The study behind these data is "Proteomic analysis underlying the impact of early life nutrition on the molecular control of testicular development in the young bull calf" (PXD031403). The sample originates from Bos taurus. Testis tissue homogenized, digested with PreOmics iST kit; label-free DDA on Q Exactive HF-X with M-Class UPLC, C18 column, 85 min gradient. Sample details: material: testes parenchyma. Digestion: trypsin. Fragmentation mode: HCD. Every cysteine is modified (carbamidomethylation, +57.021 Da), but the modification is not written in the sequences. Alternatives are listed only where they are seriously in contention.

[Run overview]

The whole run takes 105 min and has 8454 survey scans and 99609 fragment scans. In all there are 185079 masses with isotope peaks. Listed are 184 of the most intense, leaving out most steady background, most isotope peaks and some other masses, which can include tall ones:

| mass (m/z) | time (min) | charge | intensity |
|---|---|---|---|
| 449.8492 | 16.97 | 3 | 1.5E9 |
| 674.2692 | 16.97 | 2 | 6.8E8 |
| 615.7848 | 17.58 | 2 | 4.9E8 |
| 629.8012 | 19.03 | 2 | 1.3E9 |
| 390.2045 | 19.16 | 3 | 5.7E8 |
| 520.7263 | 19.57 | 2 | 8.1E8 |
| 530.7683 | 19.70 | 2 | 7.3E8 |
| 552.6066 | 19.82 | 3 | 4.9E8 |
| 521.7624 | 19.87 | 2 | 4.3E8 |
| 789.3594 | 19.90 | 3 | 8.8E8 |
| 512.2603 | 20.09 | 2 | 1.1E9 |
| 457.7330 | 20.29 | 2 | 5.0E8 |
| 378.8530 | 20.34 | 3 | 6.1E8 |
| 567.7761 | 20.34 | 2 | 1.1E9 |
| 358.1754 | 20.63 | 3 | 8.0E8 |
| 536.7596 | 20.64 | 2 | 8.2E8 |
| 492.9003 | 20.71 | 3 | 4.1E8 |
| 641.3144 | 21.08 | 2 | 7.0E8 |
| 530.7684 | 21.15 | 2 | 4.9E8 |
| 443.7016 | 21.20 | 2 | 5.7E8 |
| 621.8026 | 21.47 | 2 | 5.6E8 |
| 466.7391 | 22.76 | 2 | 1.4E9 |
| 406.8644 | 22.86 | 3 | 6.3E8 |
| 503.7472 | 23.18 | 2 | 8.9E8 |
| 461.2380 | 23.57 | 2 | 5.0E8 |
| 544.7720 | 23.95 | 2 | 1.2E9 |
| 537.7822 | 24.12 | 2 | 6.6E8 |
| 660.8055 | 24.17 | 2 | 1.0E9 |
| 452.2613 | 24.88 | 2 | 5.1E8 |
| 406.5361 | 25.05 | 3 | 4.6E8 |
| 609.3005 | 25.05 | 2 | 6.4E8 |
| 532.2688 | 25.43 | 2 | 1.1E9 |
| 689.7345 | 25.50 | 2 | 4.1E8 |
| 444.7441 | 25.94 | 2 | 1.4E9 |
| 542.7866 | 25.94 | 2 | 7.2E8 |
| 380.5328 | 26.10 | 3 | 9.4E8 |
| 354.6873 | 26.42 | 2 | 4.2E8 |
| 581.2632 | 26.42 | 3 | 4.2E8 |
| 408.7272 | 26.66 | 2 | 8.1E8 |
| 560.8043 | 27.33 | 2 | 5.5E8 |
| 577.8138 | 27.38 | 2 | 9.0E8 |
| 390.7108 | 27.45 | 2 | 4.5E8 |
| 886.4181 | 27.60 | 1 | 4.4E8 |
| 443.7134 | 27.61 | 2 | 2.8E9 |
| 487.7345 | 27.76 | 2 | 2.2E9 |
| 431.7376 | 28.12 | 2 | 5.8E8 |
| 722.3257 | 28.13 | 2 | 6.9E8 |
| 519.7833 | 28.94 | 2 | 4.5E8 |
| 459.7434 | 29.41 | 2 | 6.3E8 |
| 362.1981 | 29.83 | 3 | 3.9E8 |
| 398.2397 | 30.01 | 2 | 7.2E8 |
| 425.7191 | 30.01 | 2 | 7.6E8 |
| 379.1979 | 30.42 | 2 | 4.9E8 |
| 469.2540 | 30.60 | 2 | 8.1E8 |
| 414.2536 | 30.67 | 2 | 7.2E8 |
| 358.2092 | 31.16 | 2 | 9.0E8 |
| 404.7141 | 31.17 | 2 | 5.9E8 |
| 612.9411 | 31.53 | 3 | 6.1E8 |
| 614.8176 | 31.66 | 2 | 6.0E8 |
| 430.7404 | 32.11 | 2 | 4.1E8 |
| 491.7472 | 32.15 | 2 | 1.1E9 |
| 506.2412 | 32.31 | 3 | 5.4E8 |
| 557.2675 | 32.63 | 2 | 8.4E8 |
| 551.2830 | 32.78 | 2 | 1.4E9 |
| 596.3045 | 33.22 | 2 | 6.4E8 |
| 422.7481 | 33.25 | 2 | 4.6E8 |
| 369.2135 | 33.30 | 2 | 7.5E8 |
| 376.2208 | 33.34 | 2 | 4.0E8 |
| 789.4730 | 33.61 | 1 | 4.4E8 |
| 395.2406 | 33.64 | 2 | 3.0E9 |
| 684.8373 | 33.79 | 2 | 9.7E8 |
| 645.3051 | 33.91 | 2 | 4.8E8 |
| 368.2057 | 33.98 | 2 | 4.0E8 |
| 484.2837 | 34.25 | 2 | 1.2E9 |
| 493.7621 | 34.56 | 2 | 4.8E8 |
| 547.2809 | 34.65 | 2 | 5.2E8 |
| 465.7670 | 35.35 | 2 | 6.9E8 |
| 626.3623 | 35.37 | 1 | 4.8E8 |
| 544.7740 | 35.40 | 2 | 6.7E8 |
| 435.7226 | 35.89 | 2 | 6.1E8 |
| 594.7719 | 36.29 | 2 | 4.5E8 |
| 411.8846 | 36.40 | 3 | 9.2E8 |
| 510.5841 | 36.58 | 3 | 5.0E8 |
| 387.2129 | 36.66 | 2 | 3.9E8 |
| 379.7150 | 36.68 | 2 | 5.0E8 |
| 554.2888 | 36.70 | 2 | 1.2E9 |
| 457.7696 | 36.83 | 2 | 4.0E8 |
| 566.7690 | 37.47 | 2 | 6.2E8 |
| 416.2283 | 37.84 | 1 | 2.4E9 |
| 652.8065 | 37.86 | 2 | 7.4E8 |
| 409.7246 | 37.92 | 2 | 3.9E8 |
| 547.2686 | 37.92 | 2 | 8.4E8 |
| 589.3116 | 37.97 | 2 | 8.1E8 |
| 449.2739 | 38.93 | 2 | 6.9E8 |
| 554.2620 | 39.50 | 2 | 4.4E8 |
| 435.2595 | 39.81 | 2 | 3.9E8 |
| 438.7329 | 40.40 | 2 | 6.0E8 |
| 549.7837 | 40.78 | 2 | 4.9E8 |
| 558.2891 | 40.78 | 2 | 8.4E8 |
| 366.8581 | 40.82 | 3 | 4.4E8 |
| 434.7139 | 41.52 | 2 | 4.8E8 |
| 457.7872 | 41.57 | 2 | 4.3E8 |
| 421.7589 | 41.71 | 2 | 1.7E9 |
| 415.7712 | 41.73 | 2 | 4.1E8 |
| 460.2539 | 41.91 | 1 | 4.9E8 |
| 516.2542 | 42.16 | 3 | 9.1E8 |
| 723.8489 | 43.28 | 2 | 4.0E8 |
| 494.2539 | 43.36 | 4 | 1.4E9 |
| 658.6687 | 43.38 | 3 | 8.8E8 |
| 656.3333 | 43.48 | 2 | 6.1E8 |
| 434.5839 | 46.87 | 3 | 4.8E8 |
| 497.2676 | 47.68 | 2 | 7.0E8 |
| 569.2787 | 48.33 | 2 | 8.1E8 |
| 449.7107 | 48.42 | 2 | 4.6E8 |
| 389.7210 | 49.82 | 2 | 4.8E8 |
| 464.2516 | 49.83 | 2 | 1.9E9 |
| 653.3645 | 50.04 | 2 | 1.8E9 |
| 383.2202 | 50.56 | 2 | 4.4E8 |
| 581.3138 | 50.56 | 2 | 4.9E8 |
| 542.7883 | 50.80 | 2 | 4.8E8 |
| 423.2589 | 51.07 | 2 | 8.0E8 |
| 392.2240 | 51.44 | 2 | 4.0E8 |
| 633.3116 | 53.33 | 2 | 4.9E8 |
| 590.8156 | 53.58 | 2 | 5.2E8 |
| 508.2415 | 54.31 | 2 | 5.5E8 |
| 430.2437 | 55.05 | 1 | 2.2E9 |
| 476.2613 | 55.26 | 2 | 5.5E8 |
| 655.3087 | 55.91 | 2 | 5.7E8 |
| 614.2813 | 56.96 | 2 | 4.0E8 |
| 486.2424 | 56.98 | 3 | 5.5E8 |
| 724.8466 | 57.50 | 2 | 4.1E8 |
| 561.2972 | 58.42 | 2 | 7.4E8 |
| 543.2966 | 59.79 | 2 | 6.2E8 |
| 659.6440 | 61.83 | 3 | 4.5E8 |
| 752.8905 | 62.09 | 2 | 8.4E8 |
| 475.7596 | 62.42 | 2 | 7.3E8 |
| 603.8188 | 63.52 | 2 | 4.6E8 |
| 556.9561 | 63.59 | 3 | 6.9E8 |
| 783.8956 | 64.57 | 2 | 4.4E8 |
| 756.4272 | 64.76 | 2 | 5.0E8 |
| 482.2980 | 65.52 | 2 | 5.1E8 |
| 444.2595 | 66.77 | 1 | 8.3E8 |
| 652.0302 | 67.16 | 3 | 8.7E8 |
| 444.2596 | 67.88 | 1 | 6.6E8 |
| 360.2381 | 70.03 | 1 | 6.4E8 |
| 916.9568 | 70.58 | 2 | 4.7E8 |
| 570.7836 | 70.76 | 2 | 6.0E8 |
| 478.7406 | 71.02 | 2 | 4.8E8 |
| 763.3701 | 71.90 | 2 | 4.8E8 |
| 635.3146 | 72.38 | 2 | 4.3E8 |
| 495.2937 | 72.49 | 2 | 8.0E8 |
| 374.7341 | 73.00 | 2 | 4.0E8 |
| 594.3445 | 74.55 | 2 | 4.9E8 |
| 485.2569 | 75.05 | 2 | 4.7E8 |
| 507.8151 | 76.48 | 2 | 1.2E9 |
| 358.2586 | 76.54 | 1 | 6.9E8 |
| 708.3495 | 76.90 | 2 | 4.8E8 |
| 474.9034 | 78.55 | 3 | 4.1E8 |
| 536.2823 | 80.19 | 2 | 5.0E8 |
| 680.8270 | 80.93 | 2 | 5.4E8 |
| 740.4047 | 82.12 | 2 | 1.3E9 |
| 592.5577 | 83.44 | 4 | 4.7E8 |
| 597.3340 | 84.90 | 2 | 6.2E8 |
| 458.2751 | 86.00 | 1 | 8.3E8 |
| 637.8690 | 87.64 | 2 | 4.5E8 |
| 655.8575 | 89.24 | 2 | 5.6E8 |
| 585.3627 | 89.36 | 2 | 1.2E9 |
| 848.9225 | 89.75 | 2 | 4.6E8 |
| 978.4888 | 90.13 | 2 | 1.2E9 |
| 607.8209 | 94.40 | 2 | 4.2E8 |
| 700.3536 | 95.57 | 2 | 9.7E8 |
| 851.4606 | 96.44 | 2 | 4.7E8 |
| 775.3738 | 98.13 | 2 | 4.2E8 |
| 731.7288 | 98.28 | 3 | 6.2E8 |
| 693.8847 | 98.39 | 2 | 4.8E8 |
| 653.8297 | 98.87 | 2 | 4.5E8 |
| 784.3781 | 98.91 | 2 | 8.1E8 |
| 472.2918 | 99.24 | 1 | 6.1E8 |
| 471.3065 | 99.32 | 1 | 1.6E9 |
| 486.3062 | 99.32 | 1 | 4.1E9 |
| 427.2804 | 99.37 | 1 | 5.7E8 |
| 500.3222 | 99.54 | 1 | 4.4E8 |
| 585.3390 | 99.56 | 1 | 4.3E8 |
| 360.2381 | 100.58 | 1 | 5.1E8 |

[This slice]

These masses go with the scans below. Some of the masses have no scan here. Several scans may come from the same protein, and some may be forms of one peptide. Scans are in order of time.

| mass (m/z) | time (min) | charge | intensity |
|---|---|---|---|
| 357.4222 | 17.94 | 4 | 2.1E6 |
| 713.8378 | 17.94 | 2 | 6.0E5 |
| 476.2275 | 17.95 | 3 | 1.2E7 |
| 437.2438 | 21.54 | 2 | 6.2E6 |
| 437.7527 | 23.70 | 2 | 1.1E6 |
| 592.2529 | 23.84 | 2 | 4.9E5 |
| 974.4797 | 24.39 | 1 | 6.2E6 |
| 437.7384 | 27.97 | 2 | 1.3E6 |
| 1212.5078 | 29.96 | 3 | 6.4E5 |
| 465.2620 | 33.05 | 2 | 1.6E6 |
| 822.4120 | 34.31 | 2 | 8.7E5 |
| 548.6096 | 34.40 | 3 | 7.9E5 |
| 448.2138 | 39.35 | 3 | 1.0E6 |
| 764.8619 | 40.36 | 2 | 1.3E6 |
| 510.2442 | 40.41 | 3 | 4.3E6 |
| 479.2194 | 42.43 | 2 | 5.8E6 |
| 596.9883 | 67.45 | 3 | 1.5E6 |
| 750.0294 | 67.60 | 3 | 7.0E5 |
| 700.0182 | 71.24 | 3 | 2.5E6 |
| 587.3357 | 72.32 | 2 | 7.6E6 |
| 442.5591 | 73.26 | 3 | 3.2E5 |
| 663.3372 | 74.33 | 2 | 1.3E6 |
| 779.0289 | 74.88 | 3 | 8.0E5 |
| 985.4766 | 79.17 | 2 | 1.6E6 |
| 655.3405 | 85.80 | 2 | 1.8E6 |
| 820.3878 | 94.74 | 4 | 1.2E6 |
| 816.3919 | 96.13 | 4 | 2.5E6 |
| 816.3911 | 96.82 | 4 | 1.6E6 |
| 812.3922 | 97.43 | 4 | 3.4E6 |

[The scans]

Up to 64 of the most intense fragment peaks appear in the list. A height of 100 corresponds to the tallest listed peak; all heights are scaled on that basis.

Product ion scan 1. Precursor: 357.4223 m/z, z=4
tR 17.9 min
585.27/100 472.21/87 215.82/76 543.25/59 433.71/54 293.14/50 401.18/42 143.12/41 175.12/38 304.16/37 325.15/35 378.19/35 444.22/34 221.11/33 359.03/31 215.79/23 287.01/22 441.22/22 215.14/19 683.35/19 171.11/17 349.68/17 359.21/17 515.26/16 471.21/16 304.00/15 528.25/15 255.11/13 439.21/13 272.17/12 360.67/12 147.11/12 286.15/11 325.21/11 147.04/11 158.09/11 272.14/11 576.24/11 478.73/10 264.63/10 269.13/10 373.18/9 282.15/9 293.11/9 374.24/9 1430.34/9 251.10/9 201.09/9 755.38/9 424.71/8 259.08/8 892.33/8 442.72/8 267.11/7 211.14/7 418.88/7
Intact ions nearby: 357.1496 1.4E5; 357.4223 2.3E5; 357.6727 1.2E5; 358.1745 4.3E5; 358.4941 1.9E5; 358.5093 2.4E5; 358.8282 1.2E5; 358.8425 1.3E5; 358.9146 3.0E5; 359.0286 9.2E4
What each peak is: int. GL-CO 143.12; y1-NH3 158.09; int. GL 171.11; y1 175.12; int. EA 201.09; y3++ 221.11; b2-NH3 255.11; y4++ 264.63; b2 272.14; y2-H2O 286.15; y5++ 293.14; y2 304.16; y6++ 349.68; a3 373.18; y7++ 378.19; b3 401.18; y8-H2O++ 433.71; y3 441.22; y8++ 442.72; a4 444.22; b4 472.21; a5 515.26; y4 528.25; b5 543.25; y5 585.27; y7 755.38
Sequence: DREAAEGLGSHER
Est. probability: 0.99

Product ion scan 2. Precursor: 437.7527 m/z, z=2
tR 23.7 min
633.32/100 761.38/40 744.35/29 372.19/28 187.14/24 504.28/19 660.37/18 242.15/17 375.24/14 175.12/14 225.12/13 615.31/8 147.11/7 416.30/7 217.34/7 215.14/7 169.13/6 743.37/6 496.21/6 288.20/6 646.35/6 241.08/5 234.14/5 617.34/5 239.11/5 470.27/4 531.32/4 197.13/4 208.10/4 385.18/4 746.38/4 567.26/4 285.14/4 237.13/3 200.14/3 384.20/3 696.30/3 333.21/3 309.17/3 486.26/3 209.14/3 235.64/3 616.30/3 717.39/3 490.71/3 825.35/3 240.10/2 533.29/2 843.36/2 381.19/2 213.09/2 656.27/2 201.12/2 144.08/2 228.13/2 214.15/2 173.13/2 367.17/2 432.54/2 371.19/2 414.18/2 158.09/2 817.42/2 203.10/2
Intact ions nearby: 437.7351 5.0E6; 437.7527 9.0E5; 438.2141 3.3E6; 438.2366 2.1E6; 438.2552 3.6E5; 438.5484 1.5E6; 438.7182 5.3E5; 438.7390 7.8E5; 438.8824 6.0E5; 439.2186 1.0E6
What each peak is: y1 147.11; a2 187.14; b2-H2O 197.13; b2 215.14; y3 416.30; y4 531.32; b5 615.31; y5 660.37
Sequence: TLEDRLK
Est. probability: 0.60
Not ruled out: TLEDLRK (prob. 0.30); TLDEKLR (prob. 0.10)
Probably mixed in: HTEQAEFHVSK [z=3] - y2 234.14; b2 239.11; y3 333.21; y4 470.27; b4 496.21; b5 567.26; y5 617.34; b6 696.30; y6 746.38; y7 817.42; b7 843.36

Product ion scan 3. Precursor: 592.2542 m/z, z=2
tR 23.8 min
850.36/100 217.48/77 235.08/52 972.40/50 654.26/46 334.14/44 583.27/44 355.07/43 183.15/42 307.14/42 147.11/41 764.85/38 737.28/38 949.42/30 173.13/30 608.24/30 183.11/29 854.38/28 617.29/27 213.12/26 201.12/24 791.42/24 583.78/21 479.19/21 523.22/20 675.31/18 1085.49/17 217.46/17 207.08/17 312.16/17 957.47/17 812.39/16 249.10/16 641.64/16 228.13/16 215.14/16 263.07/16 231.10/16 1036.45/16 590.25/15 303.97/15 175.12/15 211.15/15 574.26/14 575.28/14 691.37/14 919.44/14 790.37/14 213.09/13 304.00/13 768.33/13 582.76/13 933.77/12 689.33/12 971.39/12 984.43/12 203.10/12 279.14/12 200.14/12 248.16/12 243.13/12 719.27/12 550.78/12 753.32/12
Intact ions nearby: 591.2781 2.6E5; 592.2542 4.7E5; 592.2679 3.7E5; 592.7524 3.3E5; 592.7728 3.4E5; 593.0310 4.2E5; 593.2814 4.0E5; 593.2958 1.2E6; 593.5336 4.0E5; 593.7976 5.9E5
What each peak is: y1 147.11; a2 207.08; b2 235.08; y2 307.14; b3 334.14; y4 479.19; y5 608.24; y6-H2O 719.27; y6 737.28; y7 850.36; y8 949.42; y9 1036.45
Sequence: M(ox)SVIEEGDCK
Est. probability: 0.99

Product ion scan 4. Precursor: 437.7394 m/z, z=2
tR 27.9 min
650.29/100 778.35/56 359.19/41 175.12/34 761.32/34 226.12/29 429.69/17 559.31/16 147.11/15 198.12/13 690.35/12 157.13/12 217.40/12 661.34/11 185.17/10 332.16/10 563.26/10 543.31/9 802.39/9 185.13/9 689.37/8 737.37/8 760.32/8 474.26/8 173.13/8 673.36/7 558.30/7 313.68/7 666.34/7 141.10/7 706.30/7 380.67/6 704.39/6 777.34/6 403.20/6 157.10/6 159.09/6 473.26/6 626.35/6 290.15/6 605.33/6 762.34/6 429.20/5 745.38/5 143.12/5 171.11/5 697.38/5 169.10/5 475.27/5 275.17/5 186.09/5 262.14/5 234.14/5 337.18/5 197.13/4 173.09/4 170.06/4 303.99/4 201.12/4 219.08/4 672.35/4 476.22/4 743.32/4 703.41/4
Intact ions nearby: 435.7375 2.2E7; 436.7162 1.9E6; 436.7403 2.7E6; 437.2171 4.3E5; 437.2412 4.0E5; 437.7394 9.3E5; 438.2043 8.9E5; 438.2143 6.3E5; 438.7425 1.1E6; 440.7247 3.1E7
What each peak is: y1 147.11; a2 157.13; b2 185.13; y2 262.14; b3 332.16; y3 359.19; b4 403.20; y5 543.31; y6-CH4SO 626.35; y6 690.35; y7-CH4SO 697.38
Sequence: LAM(ox)AIPDK
Est. probability: 0.99

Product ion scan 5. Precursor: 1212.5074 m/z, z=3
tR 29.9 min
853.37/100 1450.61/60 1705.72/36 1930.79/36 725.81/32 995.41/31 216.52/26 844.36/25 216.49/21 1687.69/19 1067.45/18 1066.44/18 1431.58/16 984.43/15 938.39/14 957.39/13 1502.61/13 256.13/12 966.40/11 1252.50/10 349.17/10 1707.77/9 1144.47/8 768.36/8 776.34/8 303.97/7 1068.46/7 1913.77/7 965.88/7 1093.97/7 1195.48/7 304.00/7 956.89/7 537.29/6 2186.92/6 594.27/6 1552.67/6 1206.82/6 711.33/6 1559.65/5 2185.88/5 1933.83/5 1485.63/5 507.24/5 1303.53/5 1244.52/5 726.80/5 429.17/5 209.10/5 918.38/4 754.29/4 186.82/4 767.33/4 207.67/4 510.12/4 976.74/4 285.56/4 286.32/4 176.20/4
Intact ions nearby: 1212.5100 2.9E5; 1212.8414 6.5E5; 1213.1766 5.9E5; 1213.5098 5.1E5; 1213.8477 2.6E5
What each peak is: b2 209.10; int. PGT 256.13; y3 349.17; y5 507.24; y6 594.27; y15++ 725.81; y7 754.29; y16-H2O++ 767.33; b8 768.36; y16++ 776.34; b17++ 844.36; y18++ 853.37; y9 938.39; b20-H2O++ 956.89; b20-NH3++ 957.39; b20++ 965.88; y21-NH3++ 966.40; b10 984.43; y10 995.41; y11 1066.44; y23++ 1067.45; y24-H2O++ 1093.97; b11 1144.47; y12 1195.48; precursor-NH3+++ 1206.82; y13 1252.50; b14 1431.58; y15 1450.61; b15 1502.61; b16 1559.65; b17 1687.69; y18 1705.72; b20-NH3 1913.77; b20 1930.79; b23 2185.88; y24-H2O 2186.92
Sequence: AHTGLSSNSECGTEAGQGGEPGTPTGEAGPSCSSASDK
Est. probability: 0.99

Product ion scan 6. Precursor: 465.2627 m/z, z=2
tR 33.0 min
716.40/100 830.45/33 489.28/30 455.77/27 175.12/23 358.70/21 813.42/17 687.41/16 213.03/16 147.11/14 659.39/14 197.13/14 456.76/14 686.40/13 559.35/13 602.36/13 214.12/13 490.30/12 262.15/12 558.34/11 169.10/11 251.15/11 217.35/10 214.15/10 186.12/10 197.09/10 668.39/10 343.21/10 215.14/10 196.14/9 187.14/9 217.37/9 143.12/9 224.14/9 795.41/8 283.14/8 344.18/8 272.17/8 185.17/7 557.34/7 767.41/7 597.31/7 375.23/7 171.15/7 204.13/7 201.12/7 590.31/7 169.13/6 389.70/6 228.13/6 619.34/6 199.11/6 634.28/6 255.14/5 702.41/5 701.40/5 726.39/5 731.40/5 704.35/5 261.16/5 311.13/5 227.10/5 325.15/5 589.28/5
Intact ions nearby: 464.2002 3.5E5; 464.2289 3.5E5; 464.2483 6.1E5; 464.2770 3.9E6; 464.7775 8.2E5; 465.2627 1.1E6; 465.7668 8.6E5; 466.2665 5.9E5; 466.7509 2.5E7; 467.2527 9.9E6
What each peak is: y1 175.12; a2 186.12; b2-NH3 197.09; int. LS 201.12; b2 214.12; int. LN 228.13; y2 262.15; b4-NH3 311.13; y7++ 358.70; y3 375.23; y4 489.28; y5 602.36; y6 659.39; y7 716.40; y8-NH3 813.42; y8 830.45
Sequence: VNGGLNLSR
Est. probability: 0.99

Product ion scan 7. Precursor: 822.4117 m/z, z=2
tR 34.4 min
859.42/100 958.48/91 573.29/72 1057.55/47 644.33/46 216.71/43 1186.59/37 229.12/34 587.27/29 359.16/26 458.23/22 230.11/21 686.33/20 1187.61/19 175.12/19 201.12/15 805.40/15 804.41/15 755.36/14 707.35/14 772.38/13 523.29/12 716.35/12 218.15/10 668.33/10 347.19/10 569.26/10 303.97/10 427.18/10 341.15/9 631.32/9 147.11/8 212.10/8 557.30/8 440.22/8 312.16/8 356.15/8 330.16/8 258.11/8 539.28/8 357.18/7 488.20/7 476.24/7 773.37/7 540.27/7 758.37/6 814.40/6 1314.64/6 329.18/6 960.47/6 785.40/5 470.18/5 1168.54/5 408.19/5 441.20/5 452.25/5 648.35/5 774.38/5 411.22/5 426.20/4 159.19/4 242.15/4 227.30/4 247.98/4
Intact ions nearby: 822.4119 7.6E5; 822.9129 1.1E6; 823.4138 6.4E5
What each peak is: y1 147.11; a2 201.12; int. TQ-H2O 212.10; y2 218.15; b2 229.12; int. TQ 230.11; int. QE 258.11; b3-H2O 312.16; y3-H2O 329.18; b3 330.16; y3 347.19; int. PEE 356.15; int. QEV 357.18; int. ETQ 359.16; int. APEE 427.18; b4-H2O 440.22; b4-NH3 441.20; b4 458.23; y4 476.24; b5-H2O 569.26; y5 573.29; b5 587.27; y6 644.33; b6-H2O 668.33; b6 686.33; y7-NH3 755.36; y7 772.38; b7 785.40; y8 859.42; y9 958.48; y10 1057.55; y11 1186.59; y12 1314.64
Sequence: VETQEVVSQAPEEAK
Est. probability: 0.99

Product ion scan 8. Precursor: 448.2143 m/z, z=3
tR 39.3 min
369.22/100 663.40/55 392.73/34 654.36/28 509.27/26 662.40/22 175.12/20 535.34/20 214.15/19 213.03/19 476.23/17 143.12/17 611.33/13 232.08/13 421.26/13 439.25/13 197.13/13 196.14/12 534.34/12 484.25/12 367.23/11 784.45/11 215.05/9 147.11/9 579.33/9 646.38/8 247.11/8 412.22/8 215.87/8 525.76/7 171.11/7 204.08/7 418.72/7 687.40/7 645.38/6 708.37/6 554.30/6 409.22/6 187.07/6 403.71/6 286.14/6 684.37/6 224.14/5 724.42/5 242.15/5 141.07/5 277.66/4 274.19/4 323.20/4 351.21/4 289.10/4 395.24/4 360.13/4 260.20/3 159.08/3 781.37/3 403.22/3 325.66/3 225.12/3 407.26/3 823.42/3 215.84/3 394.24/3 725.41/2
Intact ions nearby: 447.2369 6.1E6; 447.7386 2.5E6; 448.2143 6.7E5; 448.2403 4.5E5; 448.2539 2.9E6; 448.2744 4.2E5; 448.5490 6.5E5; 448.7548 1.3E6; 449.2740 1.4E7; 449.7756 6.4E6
What each peak is: y1 147.11; y7++ 418.72; y8++ 476.23; y9++ 525.76
Sequence: EYVDFEREAGK
Est. probability: 0.90

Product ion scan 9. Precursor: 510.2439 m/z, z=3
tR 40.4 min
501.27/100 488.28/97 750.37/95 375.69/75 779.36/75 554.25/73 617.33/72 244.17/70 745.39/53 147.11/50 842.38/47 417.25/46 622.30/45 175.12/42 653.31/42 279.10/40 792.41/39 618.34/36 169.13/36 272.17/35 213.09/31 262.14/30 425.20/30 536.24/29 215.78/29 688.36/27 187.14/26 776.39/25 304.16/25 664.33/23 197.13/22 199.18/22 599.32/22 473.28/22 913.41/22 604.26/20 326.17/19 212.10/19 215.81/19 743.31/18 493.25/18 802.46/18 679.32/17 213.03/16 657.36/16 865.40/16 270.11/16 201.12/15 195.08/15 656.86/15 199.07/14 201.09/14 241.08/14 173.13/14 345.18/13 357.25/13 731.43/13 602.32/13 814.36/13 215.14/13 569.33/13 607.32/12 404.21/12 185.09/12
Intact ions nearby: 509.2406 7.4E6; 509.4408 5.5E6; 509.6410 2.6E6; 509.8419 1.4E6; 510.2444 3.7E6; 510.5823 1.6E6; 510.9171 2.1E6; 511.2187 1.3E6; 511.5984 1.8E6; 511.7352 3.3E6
What each peak is: y1 147.11; y2 262.14; int. PVE 326.17; b3 345.18; y6++ 375.69; y3 425.20; a5 473.28; b5 501.27; y4-H2O 536.24; y4 554.25; int. PVEYD 604.26; y5 653.31; b6 664.33; y6 750.37; b7 779.36; y7 865.40
Sequence: KTDGVYDPVEYDK
Est. probability: 0.99
Probably mixed in: VGGHAAEYGAEALER [z=3] - y1 175.12; y2 304.16; y3 417.25; y4 488.28; b6 493.25; y5 617.33; b7 622.30; y6 688.36; y7 745.39; b9 842.38; b10 913.41

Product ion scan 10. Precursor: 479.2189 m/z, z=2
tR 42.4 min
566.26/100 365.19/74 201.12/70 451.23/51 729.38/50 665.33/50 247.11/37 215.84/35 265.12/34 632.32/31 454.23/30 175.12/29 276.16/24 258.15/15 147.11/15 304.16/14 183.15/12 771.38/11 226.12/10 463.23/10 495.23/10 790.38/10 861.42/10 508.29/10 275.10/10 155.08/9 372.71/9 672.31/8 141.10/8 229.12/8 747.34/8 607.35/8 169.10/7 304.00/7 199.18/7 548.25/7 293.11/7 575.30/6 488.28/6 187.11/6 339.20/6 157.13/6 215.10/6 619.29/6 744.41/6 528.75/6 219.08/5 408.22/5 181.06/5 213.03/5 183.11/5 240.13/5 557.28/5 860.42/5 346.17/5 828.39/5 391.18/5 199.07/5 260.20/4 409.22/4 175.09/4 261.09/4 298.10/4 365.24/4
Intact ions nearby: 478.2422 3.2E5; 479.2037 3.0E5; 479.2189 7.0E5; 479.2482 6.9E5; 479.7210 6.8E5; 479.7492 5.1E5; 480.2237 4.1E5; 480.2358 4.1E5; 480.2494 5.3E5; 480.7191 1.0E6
What each peak is: y1 175.12; a2 265.12; b2-H2O 275.10; b2 293.11; y2 304.16; y3 451.23; y4-H2O 548.25; y4 566.26; y5 665.33; y6 828.39
Sequence: EYVDFER
Est. probability: 0.99
Probably mixed in: DLPGALDEK [z=2] - y1 147.11; b2 229.12; y2 276.16; y3 391.18; b5 454.23; y5 575.30; y6 632.32; y7 729.38

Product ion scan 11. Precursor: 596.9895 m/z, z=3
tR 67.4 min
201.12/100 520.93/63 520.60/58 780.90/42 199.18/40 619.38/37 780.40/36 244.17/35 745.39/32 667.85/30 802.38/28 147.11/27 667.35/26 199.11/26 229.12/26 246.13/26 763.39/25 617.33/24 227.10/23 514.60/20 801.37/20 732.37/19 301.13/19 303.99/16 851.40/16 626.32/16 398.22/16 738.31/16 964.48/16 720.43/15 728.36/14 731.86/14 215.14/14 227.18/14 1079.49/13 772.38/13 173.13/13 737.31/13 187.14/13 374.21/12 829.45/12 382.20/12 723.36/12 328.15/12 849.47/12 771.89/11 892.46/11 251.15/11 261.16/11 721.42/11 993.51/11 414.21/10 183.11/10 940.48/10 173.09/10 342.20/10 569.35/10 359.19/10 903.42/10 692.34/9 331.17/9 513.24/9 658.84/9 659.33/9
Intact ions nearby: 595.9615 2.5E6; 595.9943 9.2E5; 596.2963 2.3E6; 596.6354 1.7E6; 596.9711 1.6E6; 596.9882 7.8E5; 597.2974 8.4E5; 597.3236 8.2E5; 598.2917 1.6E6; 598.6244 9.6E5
What each peak is: y1 147.11; a2 199.18; b2 227.18; y5 619.38; y6 720.43; b13-H2O++ 763.39; b13++ 772.38; y14-H2O++ 829.45; y7 849.47; b8 940.48
Sequence: IIYHLDGQETPYLVK
Est. probability: 0.90

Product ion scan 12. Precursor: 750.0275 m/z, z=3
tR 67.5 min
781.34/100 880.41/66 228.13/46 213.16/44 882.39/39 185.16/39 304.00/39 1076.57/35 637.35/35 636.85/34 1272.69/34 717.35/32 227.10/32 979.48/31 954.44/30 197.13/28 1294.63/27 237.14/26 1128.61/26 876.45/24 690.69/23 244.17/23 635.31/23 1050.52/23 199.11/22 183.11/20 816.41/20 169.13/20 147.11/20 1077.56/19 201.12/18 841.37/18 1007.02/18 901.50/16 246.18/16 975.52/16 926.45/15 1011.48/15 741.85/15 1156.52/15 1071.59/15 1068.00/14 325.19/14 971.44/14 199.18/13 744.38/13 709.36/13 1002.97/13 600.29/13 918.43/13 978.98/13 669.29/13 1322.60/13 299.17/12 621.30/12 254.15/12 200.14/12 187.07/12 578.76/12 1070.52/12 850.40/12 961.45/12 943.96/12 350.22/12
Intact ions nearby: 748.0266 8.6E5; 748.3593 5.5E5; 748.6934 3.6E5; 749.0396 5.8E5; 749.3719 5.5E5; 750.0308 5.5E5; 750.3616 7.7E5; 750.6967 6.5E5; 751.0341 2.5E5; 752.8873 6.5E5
What each peak is: y1 147.11; a2 200.14; b2 228.13; y2 246.18; b3 299.17; b12++ 635.31; y7-CH4SO 717.35; y7 781.34; y8-CH4SO 816.41; b8 841.37; y8 880.41; a9 926.45; b9 954.44; y9-H2O 961.45; y9 979.48; y10 1050.52; y20++ 1068.00; y12 1294.63
Sequence: INASM(ox)NGHLPFAVVGSM(ox)DEVK
Est. probability: 0.99

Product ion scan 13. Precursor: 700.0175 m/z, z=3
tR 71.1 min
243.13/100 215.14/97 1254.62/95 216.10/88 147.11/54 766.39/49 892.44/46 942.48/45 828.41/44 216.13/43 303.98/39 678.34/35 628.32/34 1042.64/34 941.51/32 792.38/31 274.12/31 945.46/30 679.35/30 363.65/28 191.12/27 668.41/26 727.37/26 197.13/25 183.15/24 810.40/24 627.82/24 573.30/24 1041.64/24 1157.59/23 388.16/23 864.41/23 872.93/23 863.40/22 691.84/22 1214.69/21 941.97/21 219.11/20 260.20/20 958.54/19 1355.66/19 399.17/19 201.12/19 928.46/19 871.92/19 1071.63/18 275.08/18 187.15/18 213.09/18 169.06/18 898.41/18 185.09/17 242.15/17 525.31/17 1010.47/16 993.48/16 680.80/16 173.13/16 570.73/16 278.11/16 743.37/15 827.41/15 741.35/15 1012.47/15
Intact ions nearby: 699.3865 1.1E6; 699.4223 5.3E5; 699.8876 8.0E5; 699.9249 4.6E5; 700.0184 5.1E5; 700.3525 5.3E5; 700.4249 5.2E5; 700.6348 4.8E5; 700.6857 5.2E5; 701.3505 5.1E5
What each peak is: y1 147.11; a2 215.14; b2 243.13; int. ICN 388.16; y4 525.31; y11++ 627.82; y11++ 13C 628.32; y12++ 678.34; y6 727.37; b6 743.37; y7-H2O 810.40; b7-NH3 827.41; y7 828.41; y15-NH3++ 863.40; y15++ 871.92; y16++ 928.46; y8 941.51; y10 1157.59; y11 1254.62; y12 1355.66
Sequence: LEICNLTPDTLTSDSYKK
Est. probability: 0.99

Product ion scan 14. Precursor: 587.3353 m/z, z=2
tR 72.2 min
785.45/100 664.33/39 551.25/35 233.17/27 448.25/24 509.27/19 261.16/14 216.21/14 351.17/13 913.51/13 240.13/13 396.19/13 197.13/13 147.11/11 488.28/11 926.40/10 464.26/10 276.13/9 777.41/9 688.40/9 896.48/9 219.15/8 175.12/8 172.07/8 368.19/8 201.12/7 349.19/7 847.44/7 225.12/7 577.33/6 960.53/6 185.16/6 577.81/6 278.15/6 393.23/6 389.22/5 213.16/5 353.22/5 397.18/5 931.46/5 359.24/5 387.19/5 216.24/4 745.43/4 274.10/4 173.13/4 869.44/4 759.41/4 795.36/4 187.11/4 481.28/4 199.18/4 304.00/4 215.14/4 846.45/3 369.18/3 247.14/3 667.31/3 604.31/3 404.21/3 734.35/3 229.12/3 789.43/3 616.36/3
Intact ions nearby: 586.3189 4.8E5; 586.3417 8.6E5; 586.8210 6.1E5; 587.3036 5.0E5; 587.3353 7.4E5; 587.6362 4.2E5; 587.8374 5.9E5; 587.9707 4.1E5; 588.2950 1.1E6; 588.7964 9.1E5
What each peak is: y1 175.12; a2 233.17; b2 261.16; y3 359.24; b3 389.22; y7++ 393.23; y8-H2O++ 448.25; y4 488.28; y6 688.40; y7 785.45; y8-NH3 896.48; y8 913.51
Sequence: LFQPSIELAR
Est. probability: 0.99

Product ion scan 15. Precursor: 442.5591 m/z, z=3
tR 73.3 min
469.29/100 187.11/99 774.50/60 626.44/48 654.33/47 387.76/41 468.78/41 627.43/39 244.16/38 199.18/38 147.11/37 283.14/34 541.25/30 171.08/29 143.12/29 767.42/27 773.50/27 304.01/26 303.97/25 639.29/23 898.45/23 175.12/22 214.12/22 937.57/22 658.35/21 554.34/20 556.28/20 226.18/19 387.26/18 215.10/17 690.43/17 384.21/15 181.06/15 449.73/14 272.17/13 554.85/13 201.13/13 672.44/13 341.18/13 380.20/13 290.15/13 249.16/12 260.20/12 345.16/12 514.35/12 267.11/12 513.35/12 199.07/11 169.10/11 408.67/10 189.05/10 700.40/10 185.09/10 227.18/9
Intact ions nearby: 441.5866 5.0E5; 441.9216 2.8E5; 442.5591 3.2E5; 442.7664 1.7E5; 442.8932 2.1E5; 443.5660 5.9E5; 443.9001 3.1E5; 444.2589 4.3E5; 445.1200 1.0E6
What each peak is: y1 175.12; a2 187.11; b2 215.10; y2 290.15; int. VNM 345.16; y6++ 384.21; y7++ 449.73; y4 541.25; y9++ 556.28; y5 654.33; y6 767.42; y7 898.45
Sequence: DVVNMLLNHDR
Est. probability: 0.99

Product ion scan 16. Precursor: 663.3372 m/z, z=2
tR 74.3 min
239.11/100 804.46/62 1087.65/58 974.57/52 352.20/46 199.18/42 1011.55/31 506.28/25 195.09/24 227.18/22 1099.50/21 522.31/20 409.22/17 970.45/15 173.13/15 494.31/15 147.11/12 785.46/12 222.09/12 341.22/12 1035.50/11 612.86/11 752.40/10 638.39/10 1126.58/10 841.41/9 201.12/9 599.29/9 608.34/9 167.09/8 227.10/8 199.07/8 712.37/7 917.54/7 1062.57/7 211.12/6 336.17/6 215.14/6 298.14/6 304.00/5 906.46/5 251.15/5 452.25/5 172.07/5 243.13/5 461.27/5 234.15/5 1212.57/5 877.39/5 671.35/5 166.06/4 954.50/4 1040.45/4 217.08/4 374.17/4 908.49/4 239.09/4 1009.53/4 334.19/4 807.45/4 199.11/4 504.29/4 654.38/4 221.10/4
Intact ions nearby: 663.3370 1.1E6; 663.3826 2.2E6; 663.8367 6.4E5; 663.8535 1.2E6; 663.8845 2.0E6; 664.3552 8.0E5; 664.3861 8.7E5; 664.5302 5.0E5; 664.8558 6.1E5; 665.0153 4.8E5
What each peak is: y1 147.11; a2 199.18; b2 227.18; y2 234.15; y4 452.25; y5 599.29; y6 712.37; y7 841.41; y8 970.45; y9-CH4SO 1035.50; y9 1099.50; y10 1212.57
Sequence: LLEEEIM(ox)AFSK
Est. probability: 0.99
Probably mixed in: ESVPEFPLSPPK [z=2] - b2 217.08; y3 341.22; y6 638.39; y7 785.46; y9 1011.55

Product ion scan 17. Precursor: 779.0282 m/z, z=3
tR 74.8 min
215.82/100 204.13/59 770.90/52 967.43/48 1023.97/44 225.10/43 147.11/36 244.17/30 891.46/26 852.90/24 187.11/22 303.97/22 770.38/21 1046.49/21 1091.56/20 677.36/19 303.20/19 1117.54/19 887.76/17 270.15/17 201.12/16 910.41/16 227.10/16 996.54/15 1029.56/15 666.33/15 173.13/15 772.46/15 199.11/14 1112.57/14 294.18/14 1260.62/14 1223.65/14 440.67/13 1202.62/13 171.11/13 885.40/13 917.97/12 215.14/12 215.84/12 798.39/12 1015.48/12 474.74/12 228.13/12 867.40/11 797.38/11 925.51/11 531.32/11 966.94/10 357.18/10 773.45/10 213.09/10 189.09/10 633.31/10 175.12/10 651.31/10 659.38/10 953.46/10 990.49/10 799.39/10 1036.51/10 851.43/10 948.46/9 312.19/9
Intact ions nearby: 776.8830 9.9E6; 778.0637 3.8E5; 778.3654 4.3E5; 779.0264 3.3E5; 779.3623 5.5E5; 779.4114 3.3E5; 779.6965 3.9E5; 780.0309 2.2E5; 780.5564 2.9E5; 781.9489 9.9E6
What each peak is: y1 147.11; y2-NH3 187.11; y2 204.13; b2 225.10; y3 303.20; int. LQD 357.18; y5 531.32; b6 651.31; y6 659.38; y7 772.46; b8-H2O 867.40; b8 885.40; y9 1029.56
Sequence: SHPEISFSCNM(ox)EQLQDLVGK
Est. probability: 0.99

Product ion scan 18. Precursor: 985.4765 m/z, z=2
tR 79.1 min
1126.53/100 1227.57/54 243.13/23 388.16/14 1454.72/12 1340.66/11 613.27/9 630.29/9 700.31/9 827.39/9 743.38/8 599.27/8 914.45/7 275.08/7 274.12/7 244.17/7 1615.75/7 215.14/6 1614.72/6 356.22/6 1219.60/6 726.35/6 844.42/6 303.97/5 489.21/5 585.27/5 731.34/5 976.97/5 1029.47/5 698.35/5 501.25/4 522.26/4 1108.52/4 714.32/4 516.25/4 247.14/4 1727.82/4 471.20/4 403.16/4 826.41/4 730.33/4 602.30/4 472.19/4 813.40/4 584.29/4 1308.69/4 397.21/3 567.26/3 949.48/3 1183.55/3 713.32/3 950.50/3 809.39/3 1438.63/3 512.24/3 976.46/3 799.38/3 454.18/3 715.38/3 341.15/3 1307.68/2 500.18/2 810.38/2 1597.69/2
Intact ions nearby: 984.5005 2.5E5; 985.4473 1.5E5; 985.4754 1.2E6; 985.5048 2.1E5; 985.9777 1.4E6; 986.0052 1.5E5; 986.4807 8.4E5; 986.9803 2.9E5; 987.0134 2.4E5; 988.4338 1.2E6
Compared with scan 13, this peptide measures about 128.09 Da lighter. Recurring here: scan 13's b2 and b6. Shifted by that mass: that scan's y4 to 397.21 (y3 here), y6 to 599.27 (y5 here), y7 to 700.31 (y6 here), y8 to 813.40 (y7 here), y11 to 1126.53 (y10 here).
What each peak is: a2 215.14; b2 243.13; int. IC 274.12; int. CN 275.08; b3 356.22; int. ICN 388.16; y3 397.21; int. EIC 403.16; int. CNLT 489.21; int. ICNL 501.25; y4 512.24; b4 516.25; y5 599.27; a5 602.30; b5-NH3 613.27; b5 630.29; y6 700.31; a6 715.38; b6-NH3 726.35; b6 743.38; y7 813.40; b7-H2O 826.41; b7-NH3 827.39; b7 844.42; y8 914.45; precursor-H2O++ 976.46; precursor-NH3++ 976.97; y9 1029.47; y10-H2O 1108.52; y10 1126.53; y11 1227.57; y12 1340.66; y14-NH3 1597.69; y14 1614.72; y15 1727.82
Sequence: LEICNLTPDTLTSDSYK
Est. probability: 0.99

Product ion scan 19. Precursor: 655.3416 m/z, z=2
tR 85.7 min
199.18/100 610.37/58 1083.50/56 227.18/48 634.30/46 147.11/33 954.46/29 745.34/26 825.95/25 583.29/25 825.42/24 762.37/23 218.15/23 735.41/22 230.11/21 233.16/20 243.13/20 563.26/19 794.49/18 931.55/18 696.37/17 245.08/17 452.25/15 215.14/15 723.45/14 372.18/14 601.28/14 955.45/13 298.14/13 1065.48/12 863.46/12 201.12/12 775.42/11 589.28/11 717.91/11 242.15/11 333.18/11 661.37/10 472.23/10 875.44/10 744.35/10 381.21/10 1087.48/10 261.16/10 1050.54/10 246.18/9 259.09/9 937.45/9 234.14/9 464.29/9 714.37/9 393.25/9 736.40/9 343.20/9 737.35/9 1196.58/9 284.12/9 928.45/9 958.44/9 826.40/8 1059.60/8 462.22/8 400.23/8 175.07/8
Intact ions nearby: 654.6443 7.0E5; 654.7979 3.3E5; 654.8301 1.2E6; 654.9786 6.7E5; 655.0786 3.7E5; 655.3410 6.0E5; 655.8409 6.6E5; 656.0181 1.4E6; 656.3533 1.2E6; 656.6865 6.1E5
Against scan 16, the neutral mass is about 15.99 Da lighter. Recurring here: that scan's b2, y1, y2 and y4. Moved by the same mass: scan 16's y5 to 583.29, y6 to 696.37, y7 to 825.42, y8 to 954.46, y9 to 1083.50.
What each peak is: y1 147.11; a2 199.18; b2 227.18; y2 234.14; int. LEE 372.18; y3 381.21; y4 452.25; y5 583.29; y6 696.37; y7 825.42; y8 954.46; y9-H2O 1065.48; y9 1083.50; y10 1196.58
Sequence: LLEEEIMAFSK
Est. probability: 0.99
Probably mixed in: TQLEELEDELQATEDAK [z=3] - y2 218.15; b2 230.11; y3 333.18; b3 343.20; y4 462.22; y5 563.26; b5 601.28; y6 634.30; b6 714.37; y7 762.37; y8 875.44; b9 1087.48

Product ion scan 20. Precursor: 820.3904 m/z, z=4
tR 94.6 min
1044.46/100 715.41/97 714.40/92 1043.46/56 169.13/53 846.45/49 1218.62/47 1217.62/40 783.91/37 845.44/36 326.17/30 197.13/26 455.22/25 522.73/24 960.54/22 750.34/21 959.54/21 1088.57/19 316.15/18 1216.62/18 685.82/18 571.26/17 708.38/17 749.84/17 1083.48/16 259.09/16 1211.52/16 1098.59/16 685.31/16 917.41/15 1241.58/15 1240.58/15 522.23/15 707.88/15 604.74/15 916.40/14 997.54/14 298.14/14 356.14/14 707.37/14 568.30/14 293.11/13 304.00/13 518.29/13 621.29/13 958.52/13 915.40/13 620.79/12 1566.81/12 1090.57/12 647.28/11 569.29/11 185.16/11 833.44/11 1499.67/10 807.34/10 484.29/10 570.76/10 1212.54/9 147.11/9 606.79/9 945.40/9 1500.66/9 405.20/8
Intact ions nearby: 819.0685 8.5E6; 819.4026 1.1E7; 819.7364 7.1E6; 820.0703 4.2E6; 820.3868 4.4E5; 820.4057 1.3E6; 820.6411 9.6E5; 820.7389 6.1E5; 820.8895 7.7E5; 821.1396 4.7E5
What each peak is: y1 147.11; y4 484.29; b11++ 604.74; y14++ 783.91; y15++ 833.44; y9 997.54; y10 1098.59; y14 1566.81
Sequence: M(ox)GEDM(ox)HTIGFGIYEVPEELTGQTNIHLSK
Est. probability: 0.90
Probably mixed in: VWAHYEEQPVEELMPVLEEK [z=3] - y3 405.20; y6 714.40; y7 845.44; b7 915.40; b8 1043.46; y10 1216.62

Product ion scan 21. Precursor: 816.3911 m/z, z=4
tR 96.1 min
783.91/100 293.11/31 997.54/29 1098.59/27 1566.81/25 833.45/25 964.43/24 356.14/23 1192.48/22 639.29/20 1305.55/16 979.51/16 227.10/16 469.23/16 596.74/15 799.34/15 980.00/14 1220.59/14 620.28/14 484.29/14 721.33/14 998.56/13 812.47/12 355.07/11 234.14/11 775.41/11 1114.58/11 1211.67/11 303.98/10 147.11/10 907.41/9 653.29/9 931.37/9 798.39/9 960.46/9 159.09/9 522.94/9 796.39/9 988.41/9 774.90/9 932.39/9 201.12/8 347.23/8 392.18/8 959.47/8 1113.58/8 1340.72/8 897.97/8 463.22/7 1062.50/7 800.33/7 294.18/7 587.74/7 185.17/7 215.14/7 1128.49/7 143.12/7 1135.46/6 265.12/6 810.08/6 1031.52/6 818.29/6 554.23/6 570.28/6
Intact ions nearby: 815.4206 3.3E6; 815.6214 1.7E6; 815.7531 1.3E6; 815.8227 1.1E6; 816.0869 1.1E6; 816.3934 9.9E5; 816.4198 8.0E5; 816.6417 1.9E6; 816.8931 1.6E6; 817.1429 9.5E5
Compared with scan 20, the neutral mass is about 16.00 Da lighter. Shared peaks include that scan's y1, y4, y9, y10, y14, y14++ and y15++. Shifted by that mass, divided by the ion's charge: that scan's b11++ to 596.74.
What each peak is: y1 147.11; int. LS 201.12; int. TI 215.14; int. PE 227.10; y2 234.14; int. YE-CO 265.12; int. YE 293.11; y3 347.23; int. PEE 356.14; int. YEV 392.18; int. GIYE 463.22; int. PEEL 469.23; y4 484.29; y14+++ 522.94; int. PEELT 570.28; b11-H2O++ 587.74; b11++ 596.74; b12++ 653.29; y14-H2O++ 774.90; y14-NH3++ 775.41; y14++ 783.91; b14++ 799.34; y7 812.47; b7 818.29; y15++ 833.45; y16++ 897.97; b8 931.37; y17++ 979.51; y9 997.54; y10 1098.59; b10 1135.46; b11 1192.48; y11 1211.67; b12 1305.55; y12 1340.72; y14 1566.81
Sequence: M(ox)GEDMHTIGFGIYEVPEELTGQTNIHLSK
Est. probability: 0.70
Not ruled out: MGEDM(ox)HTIGFGIYEVPEELTGQTNIHLSK (prob. 0.30)

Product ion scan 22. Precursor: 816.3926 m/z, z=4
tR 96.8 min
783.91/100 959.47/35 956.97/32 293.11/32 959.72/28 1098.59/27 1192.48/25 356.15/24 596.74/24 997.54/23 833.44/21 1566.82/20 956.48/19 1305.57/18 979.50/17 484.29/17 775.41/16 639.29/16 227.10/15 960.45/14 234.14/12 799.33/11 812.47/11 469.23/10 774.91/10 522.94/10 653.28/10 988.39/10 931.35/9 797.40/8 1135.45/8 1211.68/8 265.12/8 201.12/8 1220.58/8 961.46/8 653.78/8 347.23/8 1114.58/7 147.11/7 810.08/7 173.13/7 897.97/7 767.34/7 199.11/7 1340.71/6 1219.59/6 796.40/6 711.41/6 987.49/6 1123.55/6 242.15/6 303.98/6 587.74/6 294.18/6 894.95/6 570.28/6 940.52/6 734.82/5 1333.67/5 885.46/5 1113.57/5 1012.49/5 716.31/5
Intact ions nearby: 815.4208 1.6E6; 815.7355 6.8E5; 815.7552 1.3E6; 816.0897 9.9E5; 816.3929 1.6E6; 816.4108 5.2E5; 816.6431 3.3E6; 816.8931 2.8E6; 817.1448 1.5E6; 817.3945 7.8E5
Against scan 20, this peptide measures about 15.99 Da lighter. Shared peaks include scan 20's y1, y4, y9, y10, y14, y14++ and y15++. Moved by the same mass, divided by the ion's charge: scan 20's b11++ to 596.74.
What each peak is: y1 147.11; int. LS-CO 173.13; int. PE-CO 199.11; int. LS 201.12; int. PE 227.10; y2 234.14; int. YE-CO 265.12; int. YE 293.11; y3 347.23; int. PEE 356.15; int. PEEL 469.23; y4 484.29; y14+++ 522.94; int. PEELT 570.28; b11-H2O++ 587.74; b11++ 596.74; b12++ 653.28; y6 711.41; b13++ 734.82; y14-H2O++ 774.91; y14-H2O++ 13C 775.41; y14++ 783.91; b14++ 799.33; y7 812.47; y15++ 833.44; y16++ 897.97; y8 940.52; y17++ 979.50; b9 988.39; y9 997.54; y10 1098.59; b10 1135.45; b11 1192.48; y11 1211.68; b12 1305.57; y24-NH3++ 1333.67; y12 1340.71; y14 1566.82
Sequence: M(ox)GEDMHTIGFGIYEVPEELTGQTNIHLSK
Est. probability: 0.65
Not ruled out: MGEDM(ox)HTIGFGIYEVPEELTGQTNIHLSK (prob. 0.35)

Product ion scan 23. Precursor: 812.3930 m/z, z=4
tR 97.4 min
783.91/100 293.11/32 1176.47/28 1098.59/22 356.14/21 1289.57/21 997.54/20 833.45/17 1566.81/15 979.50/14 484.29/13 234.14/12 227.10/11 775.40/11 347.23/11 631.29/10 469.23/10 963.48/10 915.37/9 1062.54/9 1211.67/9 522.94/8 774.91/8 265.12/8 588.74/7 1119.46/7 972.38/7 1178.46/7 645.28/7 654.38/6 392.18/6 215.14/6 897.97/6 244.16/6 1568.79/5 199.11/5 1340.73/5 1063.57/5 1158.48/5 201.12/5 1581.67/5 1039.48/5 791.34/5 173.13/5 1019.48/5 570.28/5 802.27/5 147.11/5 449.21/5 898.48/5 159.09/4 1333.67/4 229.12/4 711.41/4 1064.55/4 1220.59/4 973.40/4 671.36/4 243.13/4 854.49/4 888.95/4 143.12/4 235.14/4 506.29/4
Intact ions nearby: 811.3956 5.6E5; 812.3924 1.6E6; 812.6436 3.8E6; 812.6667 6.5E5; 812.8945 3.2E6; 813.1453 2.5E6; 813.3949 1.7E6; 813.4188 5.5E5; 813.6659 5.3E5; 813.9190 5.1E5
Relative to scan 20, this peptide measures about 31.99 Da lighter. The peaks in common include scan 20's y1, y4, y9, y10, y14, y14++ and y15++. Shifted by that mass, divided by the ion's charge: scan 20's b11++ to 588.74.
What each peak is: y1 147.11; int. LS-CO 173.13; int. PE-CO 199.11; int. LS 201.12; int. TI 215.14; int. PE 227.10; int. EV 229.12; y2 234.14; int. EL 243.13; int. YE-CO 265.12; int. YE 293.11; y3 347.23; int. PEE 356.14; int. YEV 392.18; int. PEEL 469.23; y4 484.29; y14+++ 522.94; int. PEELT 570.28; b11++ 588.74; b12++ 645.28; y6 711.41; y14-H2O++ 774.91; y14-NH3++ 775.40; y14++ 783.91; b14++ 791.34; y15++ 833.45; y16-H2O++ 888.95; y16++ 897.97; b8 915.37; b9 972.38; y17++ 979.50; y9 997.54; y19++ 1064.55; y10 1098.59; b10 1119.46; b11-H2O 1158.48; b11 1176.47; y11 1211.67; b12 1289.57; y24-NH3++ 1333.67; y12 1340.73; y14 1566.81; b14 1581.67
Sequence: MGEDMHTIGFGIYEVPEELTGQTNIHLSK
Est. probability: 0.99

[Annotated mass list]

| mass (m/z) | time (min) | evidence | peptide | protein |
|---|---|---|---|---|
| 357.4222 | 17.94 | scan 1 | DREAAEGLGSHER | CAPN2 |
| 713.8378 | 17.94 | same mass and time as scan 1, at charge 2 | DREAAEGLGSHER | CAPN2 |
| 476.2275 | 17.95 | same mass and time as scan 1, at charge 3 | DREAAEGLGSHER | CAPN2 |
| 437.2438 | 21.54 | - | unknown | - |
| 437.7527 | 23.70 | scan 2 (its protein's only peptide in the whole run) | TLEDRLK (uncertain) | NOL10, if the peptide is right (rests on one peptide) |
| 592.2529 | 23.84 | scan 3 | M(ox)SVIEEGDCK | PYGB |
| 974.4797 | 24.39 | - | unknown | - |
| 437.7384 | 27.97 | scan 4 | LAM(ox)AIPDK | GBE1 |
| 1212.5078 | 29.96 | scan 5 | AHTGLSSNSECGTEAGQGGEPGTPTGEAGPSCSSASDK | PPM1G |
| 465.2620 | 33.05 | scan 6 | VNGGLNLSR | PPM1G |
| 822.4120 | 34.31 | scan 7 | VETQEVVSQAPEEAK | OGFR |
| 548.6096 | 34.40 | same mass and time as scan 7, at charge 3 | VETQEVVSQAPEEAK | OGFR |
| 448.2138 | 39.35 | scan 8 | EYVDFEREAGK | Core-binding factor subunit beta (A0AAA9T284) |
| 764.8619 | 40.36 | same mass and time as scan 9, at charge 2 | KTDGVYDPVEYDK | AASS |
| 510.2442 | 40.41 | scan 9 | KTDGVYDPVEYDK | AASS |
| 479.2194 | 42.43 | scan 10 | EYVDFER | Core-binding factor subunit beta (A0AAA9T284) |
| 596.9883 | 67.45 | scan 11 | IIYHLDGQETPYLVK | a variant or close relative of DVL2 |
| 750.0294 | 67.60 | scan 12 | INASM(ox)NGHLPFAVVGSM(ox)DEVK | SEPTIN10 |
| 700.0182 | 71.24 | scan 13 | LEICNLTPDTLTSDSYKK | CAPN2 |
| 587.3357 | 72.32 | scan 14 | LFQPSIELAR | GGT1 |
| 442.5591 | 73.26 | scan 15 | DVVNMLLNHDR | PYGB |
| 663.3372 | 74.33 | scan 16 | LLEEEIM(ox)AFSK | SEPTIN10 |
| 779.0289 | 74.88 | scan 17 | SHPEISFSCNM(ox)EQLQDLVGK | COMMD3 |
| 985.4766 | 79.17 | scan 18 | LEICNLTPDTLTSDSYK | CAPN2 |
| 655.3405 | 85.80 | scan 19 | LLEEEIMAFSK | SEPTIN10 |
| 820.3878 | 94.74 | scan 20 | M(ox)GEDM(ox)HTIGFGIYEVPEELTGQTNIHLSK | CAPN2 |
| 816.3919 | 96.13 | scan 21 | M(ox)GEDMHTIGFGIYEVPEELTGQTNIHLSK (site uncertain) | CAPN2 |
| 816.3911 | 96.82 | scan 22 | M(ox)GEDMHTIGFGIYEVPEELTGQTNIHLSK (site uncertain) | CAPN2 |
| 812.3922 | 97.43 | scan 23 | MGEDMHTIGFGIYEVPEELTGQTNIHLSK | CAPN2 |

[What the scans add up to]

- Scans 1, 13, 18, 20, 21, 22 and 23: 4 peptides of Calpain-2 catalytic subunit (CAPN2, Q27971). These scans cover residues 11-23, 338-355 and 422-450 of its 700 residues.
- Scans 3 and 15: 2 peptides of Glycogen phosphorylase, brain form (PYGB, Q3B7M9). These scans cover residues 429-438 and 761-771 of its 843 residues.
- Scans 5 and 6: 2 peptides of Protein phosphatase 1G (PPM1G, P79126). These scans cover residues 210-247 and 388-396 of its 543 residues.
- Scans 8 and 10: 2 peptides of Core-binding factor subunit beta (LOC101905588, A0AAA9T284). These scans cover residues 84-94 of its 571 residues.
- Scans 12, 16 and 19: 2 peptides of Septin-10 (SEPTIN10, Q2KJB1). These scans cover residues 248-268 and 411-421 of its 453 residues.